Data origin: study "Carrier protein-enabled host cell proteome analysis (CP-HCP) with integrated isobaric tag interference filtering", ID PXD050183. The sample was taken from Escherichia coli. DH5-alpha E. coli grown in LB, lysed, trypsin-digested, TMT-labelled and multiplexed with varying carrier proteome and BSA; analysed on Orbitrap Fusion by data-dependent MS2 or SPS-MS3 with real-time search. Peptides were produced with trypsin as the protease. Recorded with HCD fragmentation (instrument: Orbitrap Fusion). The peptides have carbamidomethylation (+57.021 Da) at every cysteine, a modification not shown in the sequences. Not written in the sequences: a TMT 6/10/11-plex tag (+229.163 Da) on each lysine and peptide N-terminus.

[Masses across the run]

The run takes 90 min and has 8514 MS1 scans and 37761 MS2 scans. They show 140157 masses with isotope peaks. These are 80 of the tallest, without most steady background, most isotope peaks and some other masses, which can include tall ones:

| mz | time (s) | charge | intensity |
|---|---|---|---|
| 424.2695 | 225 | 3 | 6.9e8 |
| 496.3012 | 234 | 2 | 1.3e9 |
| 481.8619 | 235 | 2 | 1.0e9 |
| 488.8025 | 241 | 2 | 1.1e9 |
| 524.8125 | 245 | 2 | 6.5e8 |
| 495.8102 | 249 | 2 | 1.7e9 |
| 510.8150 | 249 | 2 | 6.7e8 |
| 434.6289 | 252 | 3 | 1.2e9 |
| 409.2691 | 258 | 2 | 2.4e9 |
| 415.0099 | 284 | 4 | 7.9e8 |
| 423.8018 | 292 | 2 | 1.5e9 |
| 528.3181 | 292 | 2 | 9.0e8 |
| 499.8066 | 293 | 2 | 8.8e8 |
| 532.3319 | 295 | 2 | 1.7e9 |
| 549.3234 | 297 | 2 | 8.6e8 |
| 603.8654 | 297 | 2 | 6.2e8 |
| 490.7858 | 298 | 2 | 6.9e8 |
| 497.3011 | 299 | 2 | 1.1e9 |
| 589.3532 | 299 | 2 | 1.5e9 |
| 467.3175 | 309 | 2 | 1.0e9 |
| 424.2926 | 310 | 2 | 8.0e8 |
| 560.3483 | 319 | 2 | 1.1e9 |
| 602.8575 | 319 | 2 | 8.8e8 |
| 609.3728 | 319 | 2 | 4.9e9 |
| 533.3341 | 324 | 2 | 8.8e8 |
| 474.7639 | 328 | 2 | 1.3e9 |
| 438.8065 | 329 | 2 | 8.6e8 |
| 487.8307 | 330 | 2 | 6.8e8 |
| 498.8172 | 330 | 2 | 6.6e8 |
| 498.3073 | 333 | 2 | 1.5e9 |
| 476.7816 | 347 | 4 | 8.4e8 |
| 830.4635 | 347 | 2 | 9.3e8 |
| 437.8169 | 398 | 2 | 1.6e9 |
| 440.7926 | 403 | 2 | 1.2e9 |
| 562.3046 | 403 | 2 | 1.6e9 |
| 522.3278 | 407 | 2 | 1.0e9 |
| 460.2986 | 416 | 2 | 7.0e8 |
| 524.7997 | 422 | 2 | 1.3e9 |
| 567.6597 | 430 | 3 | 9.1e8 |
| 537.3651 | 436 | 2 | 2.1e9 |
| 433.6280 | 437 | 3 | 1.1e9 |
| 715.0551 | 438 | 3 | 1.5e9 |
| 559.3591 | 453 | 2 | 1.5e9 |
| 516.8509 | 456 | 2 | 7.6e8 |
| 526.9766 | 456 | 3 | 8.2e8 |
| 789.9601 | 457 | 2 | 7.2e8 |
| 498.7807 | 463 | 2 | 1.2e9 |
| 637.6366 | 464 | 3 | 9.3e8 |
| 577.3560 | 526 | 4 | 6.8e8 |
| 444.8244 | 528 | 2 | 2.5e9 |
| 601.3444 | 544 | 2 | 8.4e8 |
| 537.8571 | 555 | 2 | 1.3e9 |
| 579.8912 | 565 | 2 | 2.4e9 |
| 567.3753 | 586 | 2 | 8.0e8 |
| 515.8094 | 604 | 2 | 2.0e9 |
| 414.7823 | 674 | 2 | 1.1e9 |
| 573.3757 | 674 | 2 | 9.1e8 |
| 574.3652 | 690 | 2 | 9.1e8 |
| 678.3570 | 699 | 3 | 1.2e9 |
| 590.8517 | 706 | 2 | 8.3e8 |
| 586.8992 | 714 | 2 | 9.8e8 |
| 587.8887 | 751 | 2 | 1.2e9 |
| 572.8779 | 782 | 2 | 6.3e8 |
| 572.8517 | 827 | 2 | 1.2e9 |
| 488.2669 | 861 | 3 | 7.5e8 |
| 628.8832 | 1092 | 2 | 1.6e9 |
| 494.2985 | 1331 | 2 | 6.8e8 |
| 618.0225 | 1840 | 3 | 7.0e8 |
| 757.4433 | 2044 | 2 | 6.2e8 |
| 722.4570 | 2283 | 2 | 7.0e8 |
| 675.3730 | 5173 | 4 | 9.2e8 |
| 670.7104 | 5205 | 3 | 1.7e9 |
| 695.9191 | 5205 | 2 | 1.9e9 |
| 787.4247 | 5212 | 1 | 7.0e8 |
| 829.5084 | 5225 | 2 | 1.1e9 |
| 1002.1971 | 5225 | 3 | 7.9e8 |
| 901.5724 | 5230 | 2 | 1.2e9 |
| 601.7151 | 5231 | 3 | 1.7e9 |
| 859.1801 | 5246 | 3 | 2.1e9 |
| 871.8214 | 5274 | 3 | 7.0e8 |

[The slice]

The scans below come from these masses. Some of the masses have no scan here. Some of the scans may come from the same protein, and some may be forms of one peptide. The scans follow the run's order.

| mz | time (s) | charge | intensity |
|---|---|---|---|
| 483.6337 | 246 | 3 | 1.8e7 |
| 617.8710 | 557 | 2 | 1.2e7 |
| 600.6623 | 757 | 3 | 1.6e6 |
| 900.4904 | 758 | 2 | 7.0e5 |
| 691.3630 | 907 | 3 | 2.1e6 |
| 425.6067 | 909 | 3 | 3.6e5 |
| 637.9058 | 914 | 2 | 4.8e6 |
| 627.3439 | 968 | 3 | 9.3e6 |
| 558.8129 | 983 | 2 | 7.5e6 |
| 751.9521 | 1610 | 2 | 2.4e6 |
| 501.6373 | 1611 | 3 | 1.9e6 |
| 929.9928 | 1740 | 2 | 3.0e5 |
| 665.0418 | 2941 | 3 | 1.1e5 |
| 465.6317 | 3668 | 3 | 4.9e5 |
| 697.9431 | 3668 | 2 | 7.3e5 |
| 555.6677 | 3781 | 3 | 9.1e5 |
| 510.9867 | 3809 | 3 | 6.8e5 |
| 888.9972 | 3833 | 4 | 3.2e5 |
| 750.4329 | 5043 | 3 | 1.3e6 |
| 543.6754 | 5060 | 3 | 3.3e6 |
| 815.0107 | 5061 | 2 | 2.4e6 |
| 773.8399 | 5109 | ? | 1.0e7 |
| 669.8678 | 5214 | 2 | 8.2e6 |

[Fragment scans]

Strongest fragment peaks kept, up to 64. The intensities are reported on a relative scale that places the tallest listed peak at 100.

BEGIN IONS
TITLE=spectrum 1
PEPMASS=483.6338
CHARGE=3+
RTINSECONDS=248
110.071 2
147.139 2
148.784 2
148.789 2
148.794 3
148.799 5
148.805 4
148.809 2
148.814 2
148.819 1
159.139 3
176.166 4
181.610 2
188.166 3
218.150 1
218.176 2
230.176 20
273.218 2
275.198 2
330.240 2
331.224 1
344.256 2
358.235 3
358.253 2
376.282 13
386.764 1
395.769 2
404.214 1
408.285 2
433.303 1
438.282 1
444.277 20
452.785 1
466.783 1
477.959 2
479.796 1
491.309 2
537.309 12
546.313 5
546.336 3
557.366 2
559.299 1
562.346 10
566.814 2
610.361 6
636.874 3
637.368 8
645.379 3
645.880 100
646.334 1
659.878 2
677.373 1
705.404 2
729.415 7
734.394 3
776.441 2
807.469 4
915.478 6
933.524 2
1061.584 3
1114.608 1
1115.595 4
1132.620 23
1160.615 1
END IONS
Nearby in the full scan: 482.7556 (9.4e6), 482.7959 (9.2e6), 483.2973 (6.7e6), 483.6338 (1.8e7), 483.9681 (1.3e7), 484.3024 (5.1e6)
Annotated peaks: 376.28 [y1], 491.31 [y2], 562.35 [y3], 677.37 [y4], 734.39 [y5], 546.34 [y6^2+], 358.24 [b1], 358.25 [b2^2+], 386.76 [b3^2+], 444.28 [b4^2+], 479.80 [b5^2+], 537.31 [b6^2+], 330.24 [a1], 477.96 [parent-NH3^3+]
Possible identities:
1. QKGDADK, 99%
From: Protein YqjC (yqjC, P42616)

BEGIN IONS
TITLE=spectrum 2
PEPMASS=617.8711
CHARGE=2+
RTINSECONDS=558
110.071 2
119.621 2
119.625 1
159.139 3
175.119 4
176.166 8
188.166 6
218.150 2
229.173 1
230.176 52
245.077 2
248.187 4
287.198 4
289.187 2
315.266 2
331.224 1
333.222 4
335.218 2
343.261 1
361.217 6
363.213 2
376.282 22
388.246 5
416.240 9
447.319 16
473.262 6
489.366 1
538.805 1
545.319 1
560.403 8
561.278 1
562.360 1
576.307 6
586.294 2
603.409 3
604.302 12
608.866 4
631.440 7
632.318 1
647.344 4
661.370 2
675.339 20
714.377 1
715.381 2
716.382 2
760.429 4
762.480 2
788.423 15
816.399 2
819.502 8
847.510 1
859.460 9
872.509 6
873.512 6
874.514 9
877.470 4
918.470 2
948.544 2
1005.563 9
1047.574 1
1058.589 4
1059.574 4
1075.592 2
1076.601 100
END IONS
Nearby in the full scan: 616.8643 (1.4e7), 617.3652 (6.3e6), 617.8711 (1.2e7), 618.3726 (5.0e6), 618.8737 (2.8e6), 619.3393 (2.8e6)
Annotated peaks: 376.28 [y1], 447.32 [y2], 560.40 [y3], 631.44 [y4], 762.48 [y5], 819.50 [y6], 948.54 [y7], 287.20 [b1], 416.24 [b2], 473.26 [b3], 604.30 [b4], 675.34 [b5], 788.42 [b6], 859.46 [b7], 586.29 [b4-H2O], 388.25 [a2], 576.31 [a4], 647.34 [a5], 760.43 [a6], 608.87 [parent-H2O^2+]
Possible identities:
1. GEGMAIAK, 99%
From: Ketol-acid reductoisomerase (NADP(+)) (ilvC, P05793)

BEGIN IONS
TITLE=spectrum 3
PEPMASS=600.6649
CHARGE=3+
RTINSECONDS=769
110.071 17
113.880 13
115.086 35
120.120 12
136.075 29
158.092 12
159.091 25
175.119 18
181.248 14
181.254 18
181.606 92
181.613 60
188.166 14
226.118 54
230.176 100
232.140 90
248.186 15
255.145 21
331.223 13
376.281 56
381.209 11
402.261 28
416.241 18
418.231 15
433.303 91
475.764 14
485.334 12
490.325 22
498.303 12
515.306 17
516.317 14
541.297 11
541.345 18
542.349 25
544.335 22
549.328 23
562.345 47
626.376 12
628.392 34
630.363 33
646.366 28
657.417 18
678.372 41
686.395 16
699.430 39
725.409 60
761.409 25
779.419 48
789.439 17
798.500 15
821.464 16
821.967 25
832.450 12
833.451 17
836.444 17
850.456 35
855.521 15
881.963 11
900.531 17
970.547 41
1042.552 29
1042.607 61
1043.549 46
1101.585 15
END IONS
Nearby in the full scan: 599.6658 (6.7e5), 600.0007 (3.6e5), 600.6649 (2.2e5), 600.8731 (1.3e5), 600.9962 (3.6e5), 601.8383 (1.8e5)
Annotated peaks: 376.28 [y1], 433.30 [y2], 562.35 [y3], 725.41 [y4], 475.76 [y6^2+], 331.22 [b1], 402.26 [b2], 549.33 [b3], 678.37 [b4], 779.42 [b5], 850.46 [b6], 544.34 [y3-H2O], 836.44 [y5-NH3], 418.23 [y5-H2O^2+], 761.41 [b5-H2O], 832.45 [b6-H2O], 136.08 [imm. Y]
Possible identities:
1. TAFETAPQYEGK, 99%
From: Ketol-acid reductoisomerase (NADP(+)) (ilvC, P05793)

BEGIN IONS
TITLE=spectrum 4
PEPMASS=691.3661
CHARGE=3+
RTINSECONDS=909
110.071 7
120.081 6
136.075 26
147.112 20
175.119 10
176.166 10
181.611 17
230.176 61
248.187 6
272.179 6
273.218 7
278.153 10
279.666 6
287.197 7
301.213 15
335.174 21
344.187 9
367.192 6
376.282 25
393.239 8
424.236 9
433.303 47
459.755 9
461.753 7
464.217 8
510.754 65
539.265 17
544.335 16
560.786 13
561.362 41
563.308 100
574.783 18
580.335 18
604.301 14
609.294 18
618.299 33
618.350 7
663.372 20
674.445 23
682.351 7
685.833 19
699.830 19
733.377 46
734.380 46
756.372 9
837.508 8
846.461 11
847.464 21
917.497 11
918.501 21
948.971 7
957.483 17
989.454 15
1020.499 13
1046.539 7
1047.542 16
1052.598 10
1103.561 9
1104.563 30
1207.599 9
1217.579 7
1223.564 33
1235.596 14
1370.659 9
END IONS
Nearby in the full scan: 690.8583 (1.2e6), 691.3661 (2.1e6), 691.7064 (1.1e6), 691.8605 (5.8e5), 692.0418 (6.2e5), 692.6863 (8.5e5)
Annotated peaks: 376.28 [y1], 433.30 [y2], 561.36 [y3], 674.45 [y4], 837.51 [y5], 1052.60 [y8], 287.20 [b1], 279.67 [b3^2+], 344.19 [b4^2+], 1020.50 [b7], 510.75 [b7^2+], 539.27 [b8^2+], 574.78 [b9^2+], 1235.60 [b10], 618.30 [b10^2+], 699.83 [b11^2+], 756.37 [b12^2+], 544.34 [y3-NH3], 1217.58 [b10-H2O], 609.29 [b10-H2O^2+], 1207.60 [a10], 120.08 [imm. F], 136.08 [imm. Y]
Possible identities:
1. GRDEFADGASYLQGK, 99%
From: Ketol-acid reductoisomerase (NADP(+)) (ilvC, P05793)

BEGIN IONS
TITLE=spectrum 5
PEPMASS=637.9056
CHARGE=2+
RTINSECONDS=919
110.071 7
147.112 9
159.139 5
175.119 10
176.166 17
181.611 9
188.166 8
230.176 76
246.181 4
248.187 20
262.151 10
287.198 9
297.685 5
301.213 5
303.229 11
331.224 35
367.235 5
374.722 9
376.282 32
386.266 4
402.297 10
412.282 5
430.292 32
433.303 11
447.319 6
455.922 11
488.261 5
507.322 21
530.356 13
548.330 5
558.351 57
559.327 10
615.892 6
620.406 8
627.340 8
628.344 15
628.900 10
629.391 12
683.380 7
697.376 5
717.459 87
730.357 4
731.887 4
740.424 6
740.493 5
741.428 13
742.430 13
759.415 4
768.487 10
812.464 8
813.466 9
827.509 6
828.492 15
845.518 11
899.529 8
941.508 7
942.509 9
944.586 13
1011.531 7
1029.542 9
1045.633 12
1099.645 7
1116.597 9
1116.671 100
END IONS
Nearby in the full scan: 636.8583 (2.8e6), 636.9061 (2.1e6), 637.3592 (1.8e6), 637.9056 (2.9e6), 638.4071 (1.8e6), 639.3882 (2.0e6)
Annotated peaks: 376.28 [y1], 507.32 [y2], 620.41 [y3], 717.46 [y4], 845.52 [y5], 944.59 [y6], 331.22 [b1], 430.29 [b2], 558.35 [b3], 768.49 [b5], 899.53 [b6], 828.49 [y5-NH3], 412.28 [b2-H2O], 303.23 [a1], 402.30 [a2], 530.36 [a3], 740.49 [a5], 628.90 [parent-H2O^2+], 629.39 [parent-NH3^2+]
Possible identities:
1. TVQPLMK, 98%
From: Ketol-acid reductoisomerase (NADP(+)) (ilvC, P05793)

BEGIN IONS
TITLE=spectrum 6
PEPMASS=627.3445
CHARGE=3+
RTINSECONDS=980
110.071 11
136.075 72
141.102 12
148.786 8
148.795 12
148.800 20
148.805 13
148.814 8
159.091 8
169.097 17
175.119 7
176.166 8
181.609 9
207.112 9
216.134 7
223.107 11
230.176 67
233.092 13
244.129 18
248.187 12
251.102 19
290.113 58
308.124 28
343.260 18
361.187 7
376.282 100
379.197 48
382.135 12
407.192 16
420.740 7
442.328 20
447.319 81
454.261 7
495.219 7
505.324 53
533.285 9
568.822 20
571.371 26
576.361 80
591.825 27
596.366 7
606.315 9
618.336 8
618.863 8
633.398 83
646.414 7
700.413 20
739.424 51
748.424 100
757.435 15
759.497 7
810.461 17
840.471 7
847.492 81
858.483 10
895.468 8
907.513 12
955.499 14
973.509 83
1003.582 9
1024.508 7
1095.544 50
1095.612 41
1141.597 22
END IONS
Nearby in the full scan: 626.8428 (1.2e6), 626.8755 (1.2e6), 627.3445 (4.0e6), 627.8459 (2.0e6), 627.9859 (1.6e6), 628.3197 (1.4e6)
Annotated peaks: 376.28 [y1], 505.32 [y2], 576.36 [y3], 739.42 [y4], 810.46 [y5], 907.51 [y6], 454.26 [y6^2+], 343.26 [b1], 442.33 [b2], 571.37 [b3], 700.41 [b4], 757.44 [b5], 858.48 [b6], 973.51 [b7], 1141.60 [b9], 840.47 [b6-H2O], 955.50 [b7-H2O], 136.08 [imm. Y]
Possible identities:
1. LVEEGTDPAYAEK, 99%
From: Ketol-acid reductoisomerase (NADP(+)) (ilvC, P05793)

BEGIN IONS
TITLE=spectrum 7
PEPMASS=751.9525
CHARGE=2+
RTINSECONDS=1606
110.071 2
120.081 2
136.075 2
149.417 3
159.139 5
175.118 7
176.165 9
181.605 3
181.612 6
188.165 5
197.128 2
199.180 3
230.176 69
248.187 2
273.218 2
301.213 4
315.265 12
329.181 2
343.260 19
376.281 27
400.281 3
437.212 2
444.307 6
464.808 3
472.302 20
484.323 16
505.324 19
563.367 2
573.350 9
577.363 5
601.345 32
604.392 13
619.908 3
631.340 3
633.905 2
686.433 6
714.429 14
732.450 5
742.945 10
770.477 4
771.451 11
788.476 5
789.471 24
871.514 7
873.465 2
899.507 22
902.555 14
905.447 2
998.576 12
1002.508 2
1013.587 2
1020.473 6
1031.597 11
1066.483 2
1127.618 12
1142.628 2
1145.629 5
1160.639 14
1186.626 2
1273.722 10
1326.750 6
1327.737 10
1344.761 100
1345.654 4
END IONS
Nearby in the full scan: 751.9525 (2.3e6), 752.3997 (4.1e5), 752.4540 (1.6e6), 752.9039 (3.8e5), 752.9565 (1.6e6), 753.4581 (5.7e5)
Annotated peaks: 376.28 [y1], 505.32 [y2], 604.39 [y3], 732.45 [y4], 789.47 [y5], 902.56 [y6], 1031.60 [y7], 1160.64 [y8], 343.26 [b1], 472.30 [b2], 601.35 [b3], 714.43 [b4], 771.45 [b5], 899.51 [b6], 998.58 [b7], 1127.62 [b8], 1013.59 [y7-H2O], 1142.63 [y8-H2O], 315.27 [a1], 444.31 [a2], 573.35 [a3], 686.43 [a4], 871.51 [a6], 742.95 [parent-H2O^2+]
Possible identities:
1. LEELGQVEK, 99%
From: Transcription antitermination protein NusB (nusB, P0A782)

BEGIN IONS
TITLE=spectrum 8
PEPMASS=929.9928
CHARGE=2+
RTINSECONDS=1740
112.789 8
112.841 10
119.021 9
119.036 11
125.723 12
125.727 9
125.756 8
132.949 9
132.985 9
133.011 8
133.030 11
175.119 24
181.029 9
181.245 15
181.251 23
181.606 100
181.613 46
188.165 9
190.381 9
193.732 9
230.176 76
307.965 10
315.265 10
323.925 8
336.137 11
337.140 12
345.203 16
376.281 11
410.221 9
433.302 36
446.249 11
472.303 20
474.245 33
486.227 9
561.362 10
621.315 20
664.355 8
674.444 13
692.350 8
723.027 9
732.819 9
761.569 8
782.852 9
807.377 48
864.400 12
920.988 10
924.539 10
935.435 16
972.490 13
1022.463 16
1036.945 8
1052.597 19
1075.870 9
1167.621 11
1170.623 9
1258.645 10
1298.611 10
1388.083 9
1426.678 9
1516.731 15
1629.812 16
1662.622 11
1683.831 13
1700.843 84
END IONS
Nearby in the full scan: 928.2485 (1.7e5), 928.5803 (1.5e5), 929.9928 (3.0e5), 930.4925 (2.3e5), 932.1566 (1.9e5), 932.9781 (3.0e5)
Relative to scan 4, the neutral mass is about 213.11 Da lighter. Recurring here: that scan's y1, y2, y3, y4 and y8. Moved by the same mass: that scan's b7 to 807.38 (b5 here).
Annotated peaks: 376.28 [y1], 433.30 [y2], 561.36 [y3], 674.44 [y4], 924.54 [y6], 1052.60 [y8], 1167.62 [y9], 345.20 [b1], 474.25 [b2], 621.32 [b3], 692.35 [b4], 807.38 [b5], 864.40 [b6], 935.44 [b7], 1022.46 [b8], 1298.61 [b10], 1426.68 [b11], 446.25 [a2], 664.36 [a4], 920.99 [parent-H2O^2+]
Possible identities:
1. DEFADGASYLQGK, 99%
From: Ketol-acid reductoisomerase (NADP(+)) (ilvC, P05793)

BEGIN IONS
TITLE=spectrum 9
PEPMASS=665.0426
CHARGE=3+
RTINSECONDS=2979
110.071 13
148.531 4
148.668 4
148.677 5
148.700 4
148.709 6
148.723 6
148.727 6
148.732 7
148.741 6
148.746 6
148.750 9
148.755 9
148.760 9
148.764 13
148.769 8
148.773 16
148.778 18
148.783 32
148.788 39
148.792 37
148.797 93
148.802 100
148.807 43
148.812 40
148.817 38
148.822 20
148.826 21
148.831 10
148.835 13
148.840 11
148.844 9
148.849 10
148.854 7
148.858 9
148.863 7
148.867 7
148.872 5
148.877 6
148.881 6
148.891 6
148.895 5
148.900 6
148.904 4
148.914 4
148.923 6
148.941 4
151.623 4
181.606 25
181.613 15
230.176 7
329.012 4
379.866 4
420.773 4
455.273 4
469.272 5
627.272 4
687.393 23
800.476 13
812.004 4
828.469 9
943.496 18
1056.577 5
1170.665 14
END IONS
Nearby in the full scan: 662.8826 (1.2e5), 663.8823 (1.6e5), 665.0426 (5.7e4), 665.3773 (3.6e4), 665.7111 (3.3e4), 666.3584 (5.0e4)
Annotated peaks: 828.47 [y7], 943.50 [y8], 1056.58 [y9], 687.39 [b4], 800.48 [b5], 469.27 [b6^2+], 110.07 [imm. H]
Possible identities:
1. LQTDLHIDGNLQQLR, 90%
From: Flap endonuclease Xni (xni, Q8X6R9)

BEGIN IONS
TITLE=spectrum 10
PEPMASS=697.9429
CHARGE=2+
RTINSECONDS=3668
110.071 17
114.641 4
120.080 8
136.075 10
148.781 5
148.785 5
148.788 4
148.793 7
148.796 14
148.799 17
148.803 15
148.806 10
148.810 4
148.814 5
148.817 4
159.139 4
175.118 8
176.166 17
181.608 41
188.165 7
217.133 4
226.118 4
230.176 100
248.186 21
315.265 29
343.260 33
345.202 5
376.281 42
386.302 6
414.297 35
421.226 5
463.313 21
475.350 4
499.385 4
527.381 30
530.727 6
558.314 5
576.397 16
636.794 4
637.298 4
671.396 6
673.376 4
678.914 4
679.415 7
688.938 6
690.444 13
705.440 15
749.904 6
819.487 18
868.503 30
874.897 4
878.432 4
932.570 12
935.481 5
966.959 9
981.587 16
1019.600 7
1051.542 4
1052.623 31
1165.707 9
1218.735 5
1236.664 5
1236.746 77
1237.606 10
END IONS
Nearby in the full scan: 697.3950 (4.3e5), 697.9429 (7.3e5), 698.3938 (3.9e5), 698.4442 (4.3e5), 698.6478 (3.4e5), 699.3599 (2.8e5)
Annotated peaks: 376.28 [y1], 463.31 [y2], 576.40 [y3], 705.44 [y4], 868.50 [y5], 981.59 [y6], 1052.62 [y7], 343.26 [b1], 414.30 [b2], 527.38 [b3], 690.44 [b4], 819.49 [b5], 932.57 [b6], 1019.60 [b7], 315.27 [a1], 386.30 [a2], 499.39 [a3], 688.94 [parent-H2O^2+], 136.08 [imm. Y]
Possible identities:
1. IALYELSK, 99%
From: Transcription antitermination protein NusB (nusB, P0A782)

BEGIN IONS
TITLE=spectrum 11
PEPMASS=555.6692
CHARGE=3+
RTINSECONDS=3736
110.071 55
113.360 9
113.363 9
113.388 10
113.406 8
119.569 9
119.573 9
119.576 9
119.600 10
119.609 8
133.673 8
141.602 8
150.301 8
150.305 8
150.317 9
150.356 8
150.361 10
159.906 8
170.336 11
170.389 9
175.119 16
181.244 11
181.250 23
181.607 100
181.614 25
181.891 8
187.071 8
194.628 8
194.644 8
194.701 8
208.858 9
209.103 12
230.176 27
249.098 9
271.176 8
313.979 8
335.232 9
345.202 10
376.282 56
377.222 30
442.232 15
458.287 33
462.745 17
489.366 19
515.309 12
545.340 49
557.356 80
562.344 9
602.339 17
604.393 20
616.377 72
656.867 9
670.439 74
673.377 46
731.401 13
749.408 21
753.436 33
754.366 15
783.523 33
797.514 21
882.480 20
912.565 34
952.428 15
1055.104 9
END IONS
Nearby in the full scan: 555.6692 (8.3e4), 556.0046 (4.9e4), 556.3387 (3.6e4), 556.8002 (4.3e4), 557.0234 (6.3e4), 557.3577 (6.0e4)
Annotated peaks: 175.12 [y1], 545.34 [y5], 616.38 [y6], 753.44 [y7], 377.22 [y7^2+], 882.48 [y8], 345.20 [b1], 458.29 [b2], 557.36 [b3], 670.44 [b4], 783.52 [b5], 912.57 [b6], 271.18 [y2-NH3], 209.10 [internal-HA], 110.07 [imm. H]
Possible identities:
1. DLVILEHAGTVIR, 99%
From: Glucitol operon repressor (srlR, P15082)

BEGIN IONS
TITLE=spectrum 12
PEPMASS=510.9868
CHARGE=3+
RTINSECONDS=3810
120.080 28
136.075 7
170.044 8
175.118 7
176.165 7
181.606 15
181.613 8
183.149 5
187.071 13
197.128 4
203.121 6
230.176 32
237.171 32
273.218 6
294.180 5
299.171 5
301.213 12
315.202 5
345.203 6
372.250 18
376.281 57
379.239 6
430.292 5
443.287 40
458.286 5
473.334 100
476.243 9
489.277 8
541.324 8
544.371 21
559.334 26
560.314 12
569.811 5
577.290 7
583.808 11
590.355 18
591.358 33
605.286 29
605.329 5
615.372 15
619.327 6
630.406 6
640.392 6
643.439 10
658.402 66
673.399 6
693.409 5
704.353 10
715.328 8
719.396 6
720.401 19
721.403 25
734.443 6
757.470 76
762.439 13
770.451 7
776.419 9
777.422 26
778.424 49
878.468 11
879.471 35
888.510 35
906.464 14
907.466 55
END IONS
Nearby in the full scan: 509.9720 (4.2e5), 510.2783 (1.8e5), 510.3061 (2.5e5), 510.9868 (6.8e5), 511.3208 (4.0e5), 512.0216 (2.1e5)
Annotated peaks: 376.28 [y1], 473.33 [y2], 237.17 [y2^2+], 544.37 [y3], 643.44 [y4], 345.20 [b1], 458.29 [b2], 559.33 [b3], 658.40 [b4], 757.47 [b5], 888.51 [b6], 541.32 [b3-H2O], 640.39 [b4-H2O], 430.29 [a2], 630.41 [a4]
Possible identities:
1. DITVVMVAPK, 99%
From: Ketol-acid reductoisomerase (NADP(+)) (ilvC, P05793)

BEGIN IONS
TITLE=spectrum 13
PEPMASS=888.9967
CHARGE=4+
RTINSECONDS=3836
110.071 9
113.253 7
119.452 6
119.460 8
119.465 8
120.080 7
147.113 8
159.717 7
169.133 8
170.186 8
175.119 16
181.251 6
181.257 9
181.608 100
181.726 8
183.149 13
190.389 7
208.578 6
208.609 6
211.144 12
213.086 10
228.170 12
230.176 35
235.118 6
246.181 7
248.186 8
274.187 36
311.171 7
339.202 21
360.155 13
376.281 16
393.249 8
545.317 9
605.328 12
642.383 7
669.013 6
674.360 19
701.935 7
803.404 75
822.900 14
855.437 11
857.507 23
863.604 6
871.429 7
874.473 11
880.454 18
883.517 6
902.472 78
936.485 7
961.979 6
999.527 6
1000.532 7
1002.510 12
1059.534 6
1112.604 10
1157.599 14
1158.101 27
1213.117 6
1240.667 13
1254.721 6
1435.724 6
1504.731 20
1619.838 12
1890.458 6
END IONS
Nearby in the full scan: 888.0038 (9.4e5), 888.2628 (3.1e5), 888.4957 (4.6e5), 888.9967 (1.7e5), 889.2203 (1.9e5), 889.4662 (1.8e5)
Annotated peaks: nothing assigned
Possible identities: unidentified

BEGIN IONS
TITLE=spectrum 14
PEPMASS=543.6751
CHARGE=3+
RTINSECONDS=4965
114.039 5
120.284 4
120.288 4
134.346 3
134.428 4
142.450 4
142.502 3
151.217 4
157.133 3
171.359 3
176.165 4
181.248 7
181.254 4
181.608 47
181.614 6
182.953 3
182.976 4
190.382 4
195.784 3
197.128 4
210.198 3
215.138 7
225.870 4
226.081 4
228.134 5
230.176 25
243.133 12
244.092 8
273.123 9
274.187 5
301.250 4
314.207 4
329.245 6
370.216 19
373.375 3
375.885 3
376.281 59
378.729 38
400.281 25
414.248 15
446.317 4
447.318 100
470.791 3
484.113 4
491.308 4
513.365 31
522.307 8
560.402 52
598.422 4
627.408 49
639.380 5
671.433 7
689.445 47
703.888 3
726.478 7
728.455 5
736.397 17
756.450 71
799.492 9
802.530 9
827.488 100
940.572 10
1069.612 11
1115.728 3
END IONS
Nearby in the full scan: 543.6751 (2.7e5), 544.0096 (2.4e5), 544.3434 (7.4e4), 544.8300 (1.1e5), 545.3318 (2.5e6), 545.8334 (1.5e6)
Annotated peaks: 376.28 [y1], 447.32 [y2], 560.40 [y3], 689.45 [y4], 802.53 [y5], 329.25 [b1], 400.28 [b2], 513.37 [b3], 627.41 [b4], 756.45 [b5], 827.49 [b6], 940.57 [b7], 1069.61 [b8], 671.43 [y4-H2O], 301.25 [a1], 728.46 [a5], 799.49 [a6]
Possible identities:
1. VAINEAIELAK, 99%
From: Transcription antitermination protein NusB (nusB, P0A782)

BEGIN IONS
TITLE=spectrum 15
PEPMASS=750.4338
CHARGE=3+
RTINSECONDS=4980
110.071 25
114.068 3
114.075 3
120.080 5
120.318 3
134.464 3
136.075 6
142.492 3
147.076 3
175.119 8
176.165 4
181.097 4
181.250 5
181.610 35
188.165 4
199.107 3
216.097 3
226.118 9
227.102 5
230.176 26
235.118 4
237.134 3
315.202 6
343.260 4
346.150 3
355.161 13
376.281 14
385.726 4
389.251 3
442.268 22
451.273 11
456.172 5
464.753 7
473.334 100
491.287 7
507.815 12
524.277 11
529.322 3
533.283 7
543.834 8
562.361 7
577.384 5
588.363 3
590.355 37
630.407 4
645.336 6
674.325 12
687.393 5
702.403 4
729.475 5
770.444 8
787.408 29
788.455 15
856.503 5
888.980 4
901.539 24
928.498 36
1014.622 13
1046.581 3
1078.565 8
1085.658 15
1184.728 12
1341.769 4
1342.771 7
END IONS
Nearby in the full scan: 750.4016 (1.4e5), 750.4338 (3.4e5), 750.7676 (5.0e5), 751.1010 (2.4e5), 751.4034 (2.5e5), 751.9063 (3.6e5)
Annotated peaks: 376.28 [y1], 473.33 [y2], 588.36 [y3], 702.40 [y4], 928.50 [y6], 464.75 [y6^2+], 533.28 [y7^2+], 491.29 [b3], 590.36 [b4], 788.46 [b6], 901.54 [b7], 1014.62 [b8], 1085.66 [b9], 1184.73 [b10], 888.98 [b15^2+], 524.28 [y7-H2O^2+], 770.44 [b6-H2O], 562.36 [a4], 181.10 [internal-PT-H2O], 199.11 [internal-PT], 227.10 [internal-PE], 235.12 [internal-HP], 237.13 [internal-VH], 456.17 [internal-PEND], 110.07 [imm. H], 120.08 [imm. F]
Possible identities:
1. GFGVPTLIAVHPENDPK, 99%
From: Ketol-acid reductoisomerase (NADP(+)) (ilvC, P05793)

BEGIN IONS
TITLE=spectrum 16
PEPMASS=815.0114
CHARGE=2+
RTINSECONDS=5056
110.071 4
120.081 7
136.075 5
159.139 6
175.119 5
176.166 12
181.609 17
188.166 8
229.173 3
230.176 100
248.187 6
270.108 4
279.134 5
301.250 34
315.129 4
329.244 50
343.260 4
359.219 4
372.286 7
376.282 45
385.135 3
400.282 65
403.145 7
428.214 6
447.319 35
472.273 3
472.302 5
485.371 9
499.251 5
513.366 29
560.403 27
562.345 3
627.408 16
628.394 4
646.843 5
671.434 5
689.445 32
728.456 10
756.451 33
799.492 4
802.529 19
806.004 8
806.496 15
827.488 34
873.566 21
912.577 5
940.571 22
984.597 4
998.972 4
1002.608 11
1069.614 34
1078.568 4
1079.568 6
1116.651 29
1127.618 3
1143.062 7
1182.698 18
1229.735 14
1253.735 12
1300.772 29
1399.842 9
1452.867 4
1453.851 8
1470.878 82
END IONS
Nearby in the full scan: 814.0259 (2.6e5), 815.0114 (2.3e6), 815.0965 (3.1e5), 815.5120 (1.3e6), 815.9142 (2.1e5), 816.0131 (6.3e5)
The same neutral mass as scan 14, at another charge, but 2 min later. Shared peaks include scan 14's b6, b7, b8, y1, y2, y3, y4 and y5.
Annotated peaks: 376.28 [y1], 447.32 [y2], 560.40 [y3], 689.45 [y4], 802.53 [y5], 873.57 [y6], 1002.61 [y7], 1116.65 [y8], 1229.74 [y9], 1300.77 [y10], 329.24 [b1], 400.28 [b2], 513.37 [b3], 627.41 [b4], 756.45 [b5], 827.49 [b6], 940.57 [b7], 1069.61 [b8], 1182.70 [b9], 1253.74 [b10], 671.43 [y4-H2O], 984.60 [y7-H2O], 301.25 [a1], 372.29 [a2], 485.37 [a3], 728.46 [a5], 799.49 [a6], 912.58 [a7], 806.00 [parent-H2O^2+], 806.50 [parent-NH3^2+], 315.13 [internal-NEA], 428.21 [internal-AINE]
Possible identities:
1. VAINEAIELAK, 99%
From: Transcription antitermination protein NusB (nusB, P0A782)

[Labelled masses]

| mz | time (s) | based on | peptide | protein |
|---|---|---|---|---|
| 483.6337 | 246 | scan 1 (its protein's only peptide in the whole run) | QKGDADK | yqjC (rests on one peptide) |
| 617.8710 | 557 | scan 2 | GEGMAIAK | ilvC |
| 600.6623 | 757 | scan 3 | TAFETAPQYEGK | ilvC |
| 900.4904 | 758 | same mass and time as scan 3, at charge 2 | TAFETAPQYEGK | ilvC |
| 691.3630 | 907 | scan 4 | GRDEFADGASYLQGK | ilvC |
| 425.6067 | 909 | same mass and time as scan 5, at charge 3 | TVQPLMK | ilvC |
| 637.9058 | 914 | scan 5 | TVQPLMK | ilvC |
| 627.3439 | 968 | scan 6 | LVEEGTDPAYAEK | ilvC |
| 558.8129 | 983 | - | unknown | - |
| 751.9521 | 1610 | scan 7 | LEELGQVEK | nusB |
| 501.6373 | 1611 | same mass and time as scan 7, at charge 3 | LEELGQVEK | nusB |
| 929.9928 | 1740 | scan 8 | DEFADGASYLQGK | ilvC |
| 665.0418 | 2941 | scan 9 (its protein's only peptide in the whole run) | LQTDLHIDGNLQQLR | xni (rests on one peptide) |
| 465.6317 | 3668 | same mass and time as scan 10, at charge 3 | IALYELSK | nusB |
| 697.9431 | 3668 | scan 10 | IALYELSK | nusB |
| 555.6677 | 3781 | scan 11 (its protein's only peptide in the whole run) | DLVILEHAGTVIR | srlR (rests on one peptide) |
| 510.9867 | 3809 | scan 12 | DITVVMVAPK | ilvC |
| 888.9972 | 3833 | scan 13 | unknown | - |
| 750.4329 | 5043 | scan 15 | GFGVPTLIAVHPENDPK | ilvC |
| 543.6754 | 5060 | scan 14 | VAINEAIELAK | nusB |
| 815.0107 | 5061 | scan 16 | VAINEAIELAK | nusB |
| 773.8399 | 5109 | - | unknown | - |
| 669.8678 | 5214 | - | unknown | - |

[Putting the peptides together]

- Scans 2, 3, 4, 5, 6, 8, 12 and 15: 8 peptides of Ketol-acid reductoisomerase (NADP(+)) (ilvC, P05793). These scans cover residues 24-38, 117-123, 146-155, 168-192, 240-252 and 337-348 of its 491 residues.
- Scans 7, 10, 14 and 16: 3 peptides of Transcription antitermination protein NusB (nusB, P0A782). These scans cover residues 74-82, 87-94 and 102-112 of its 139 residues.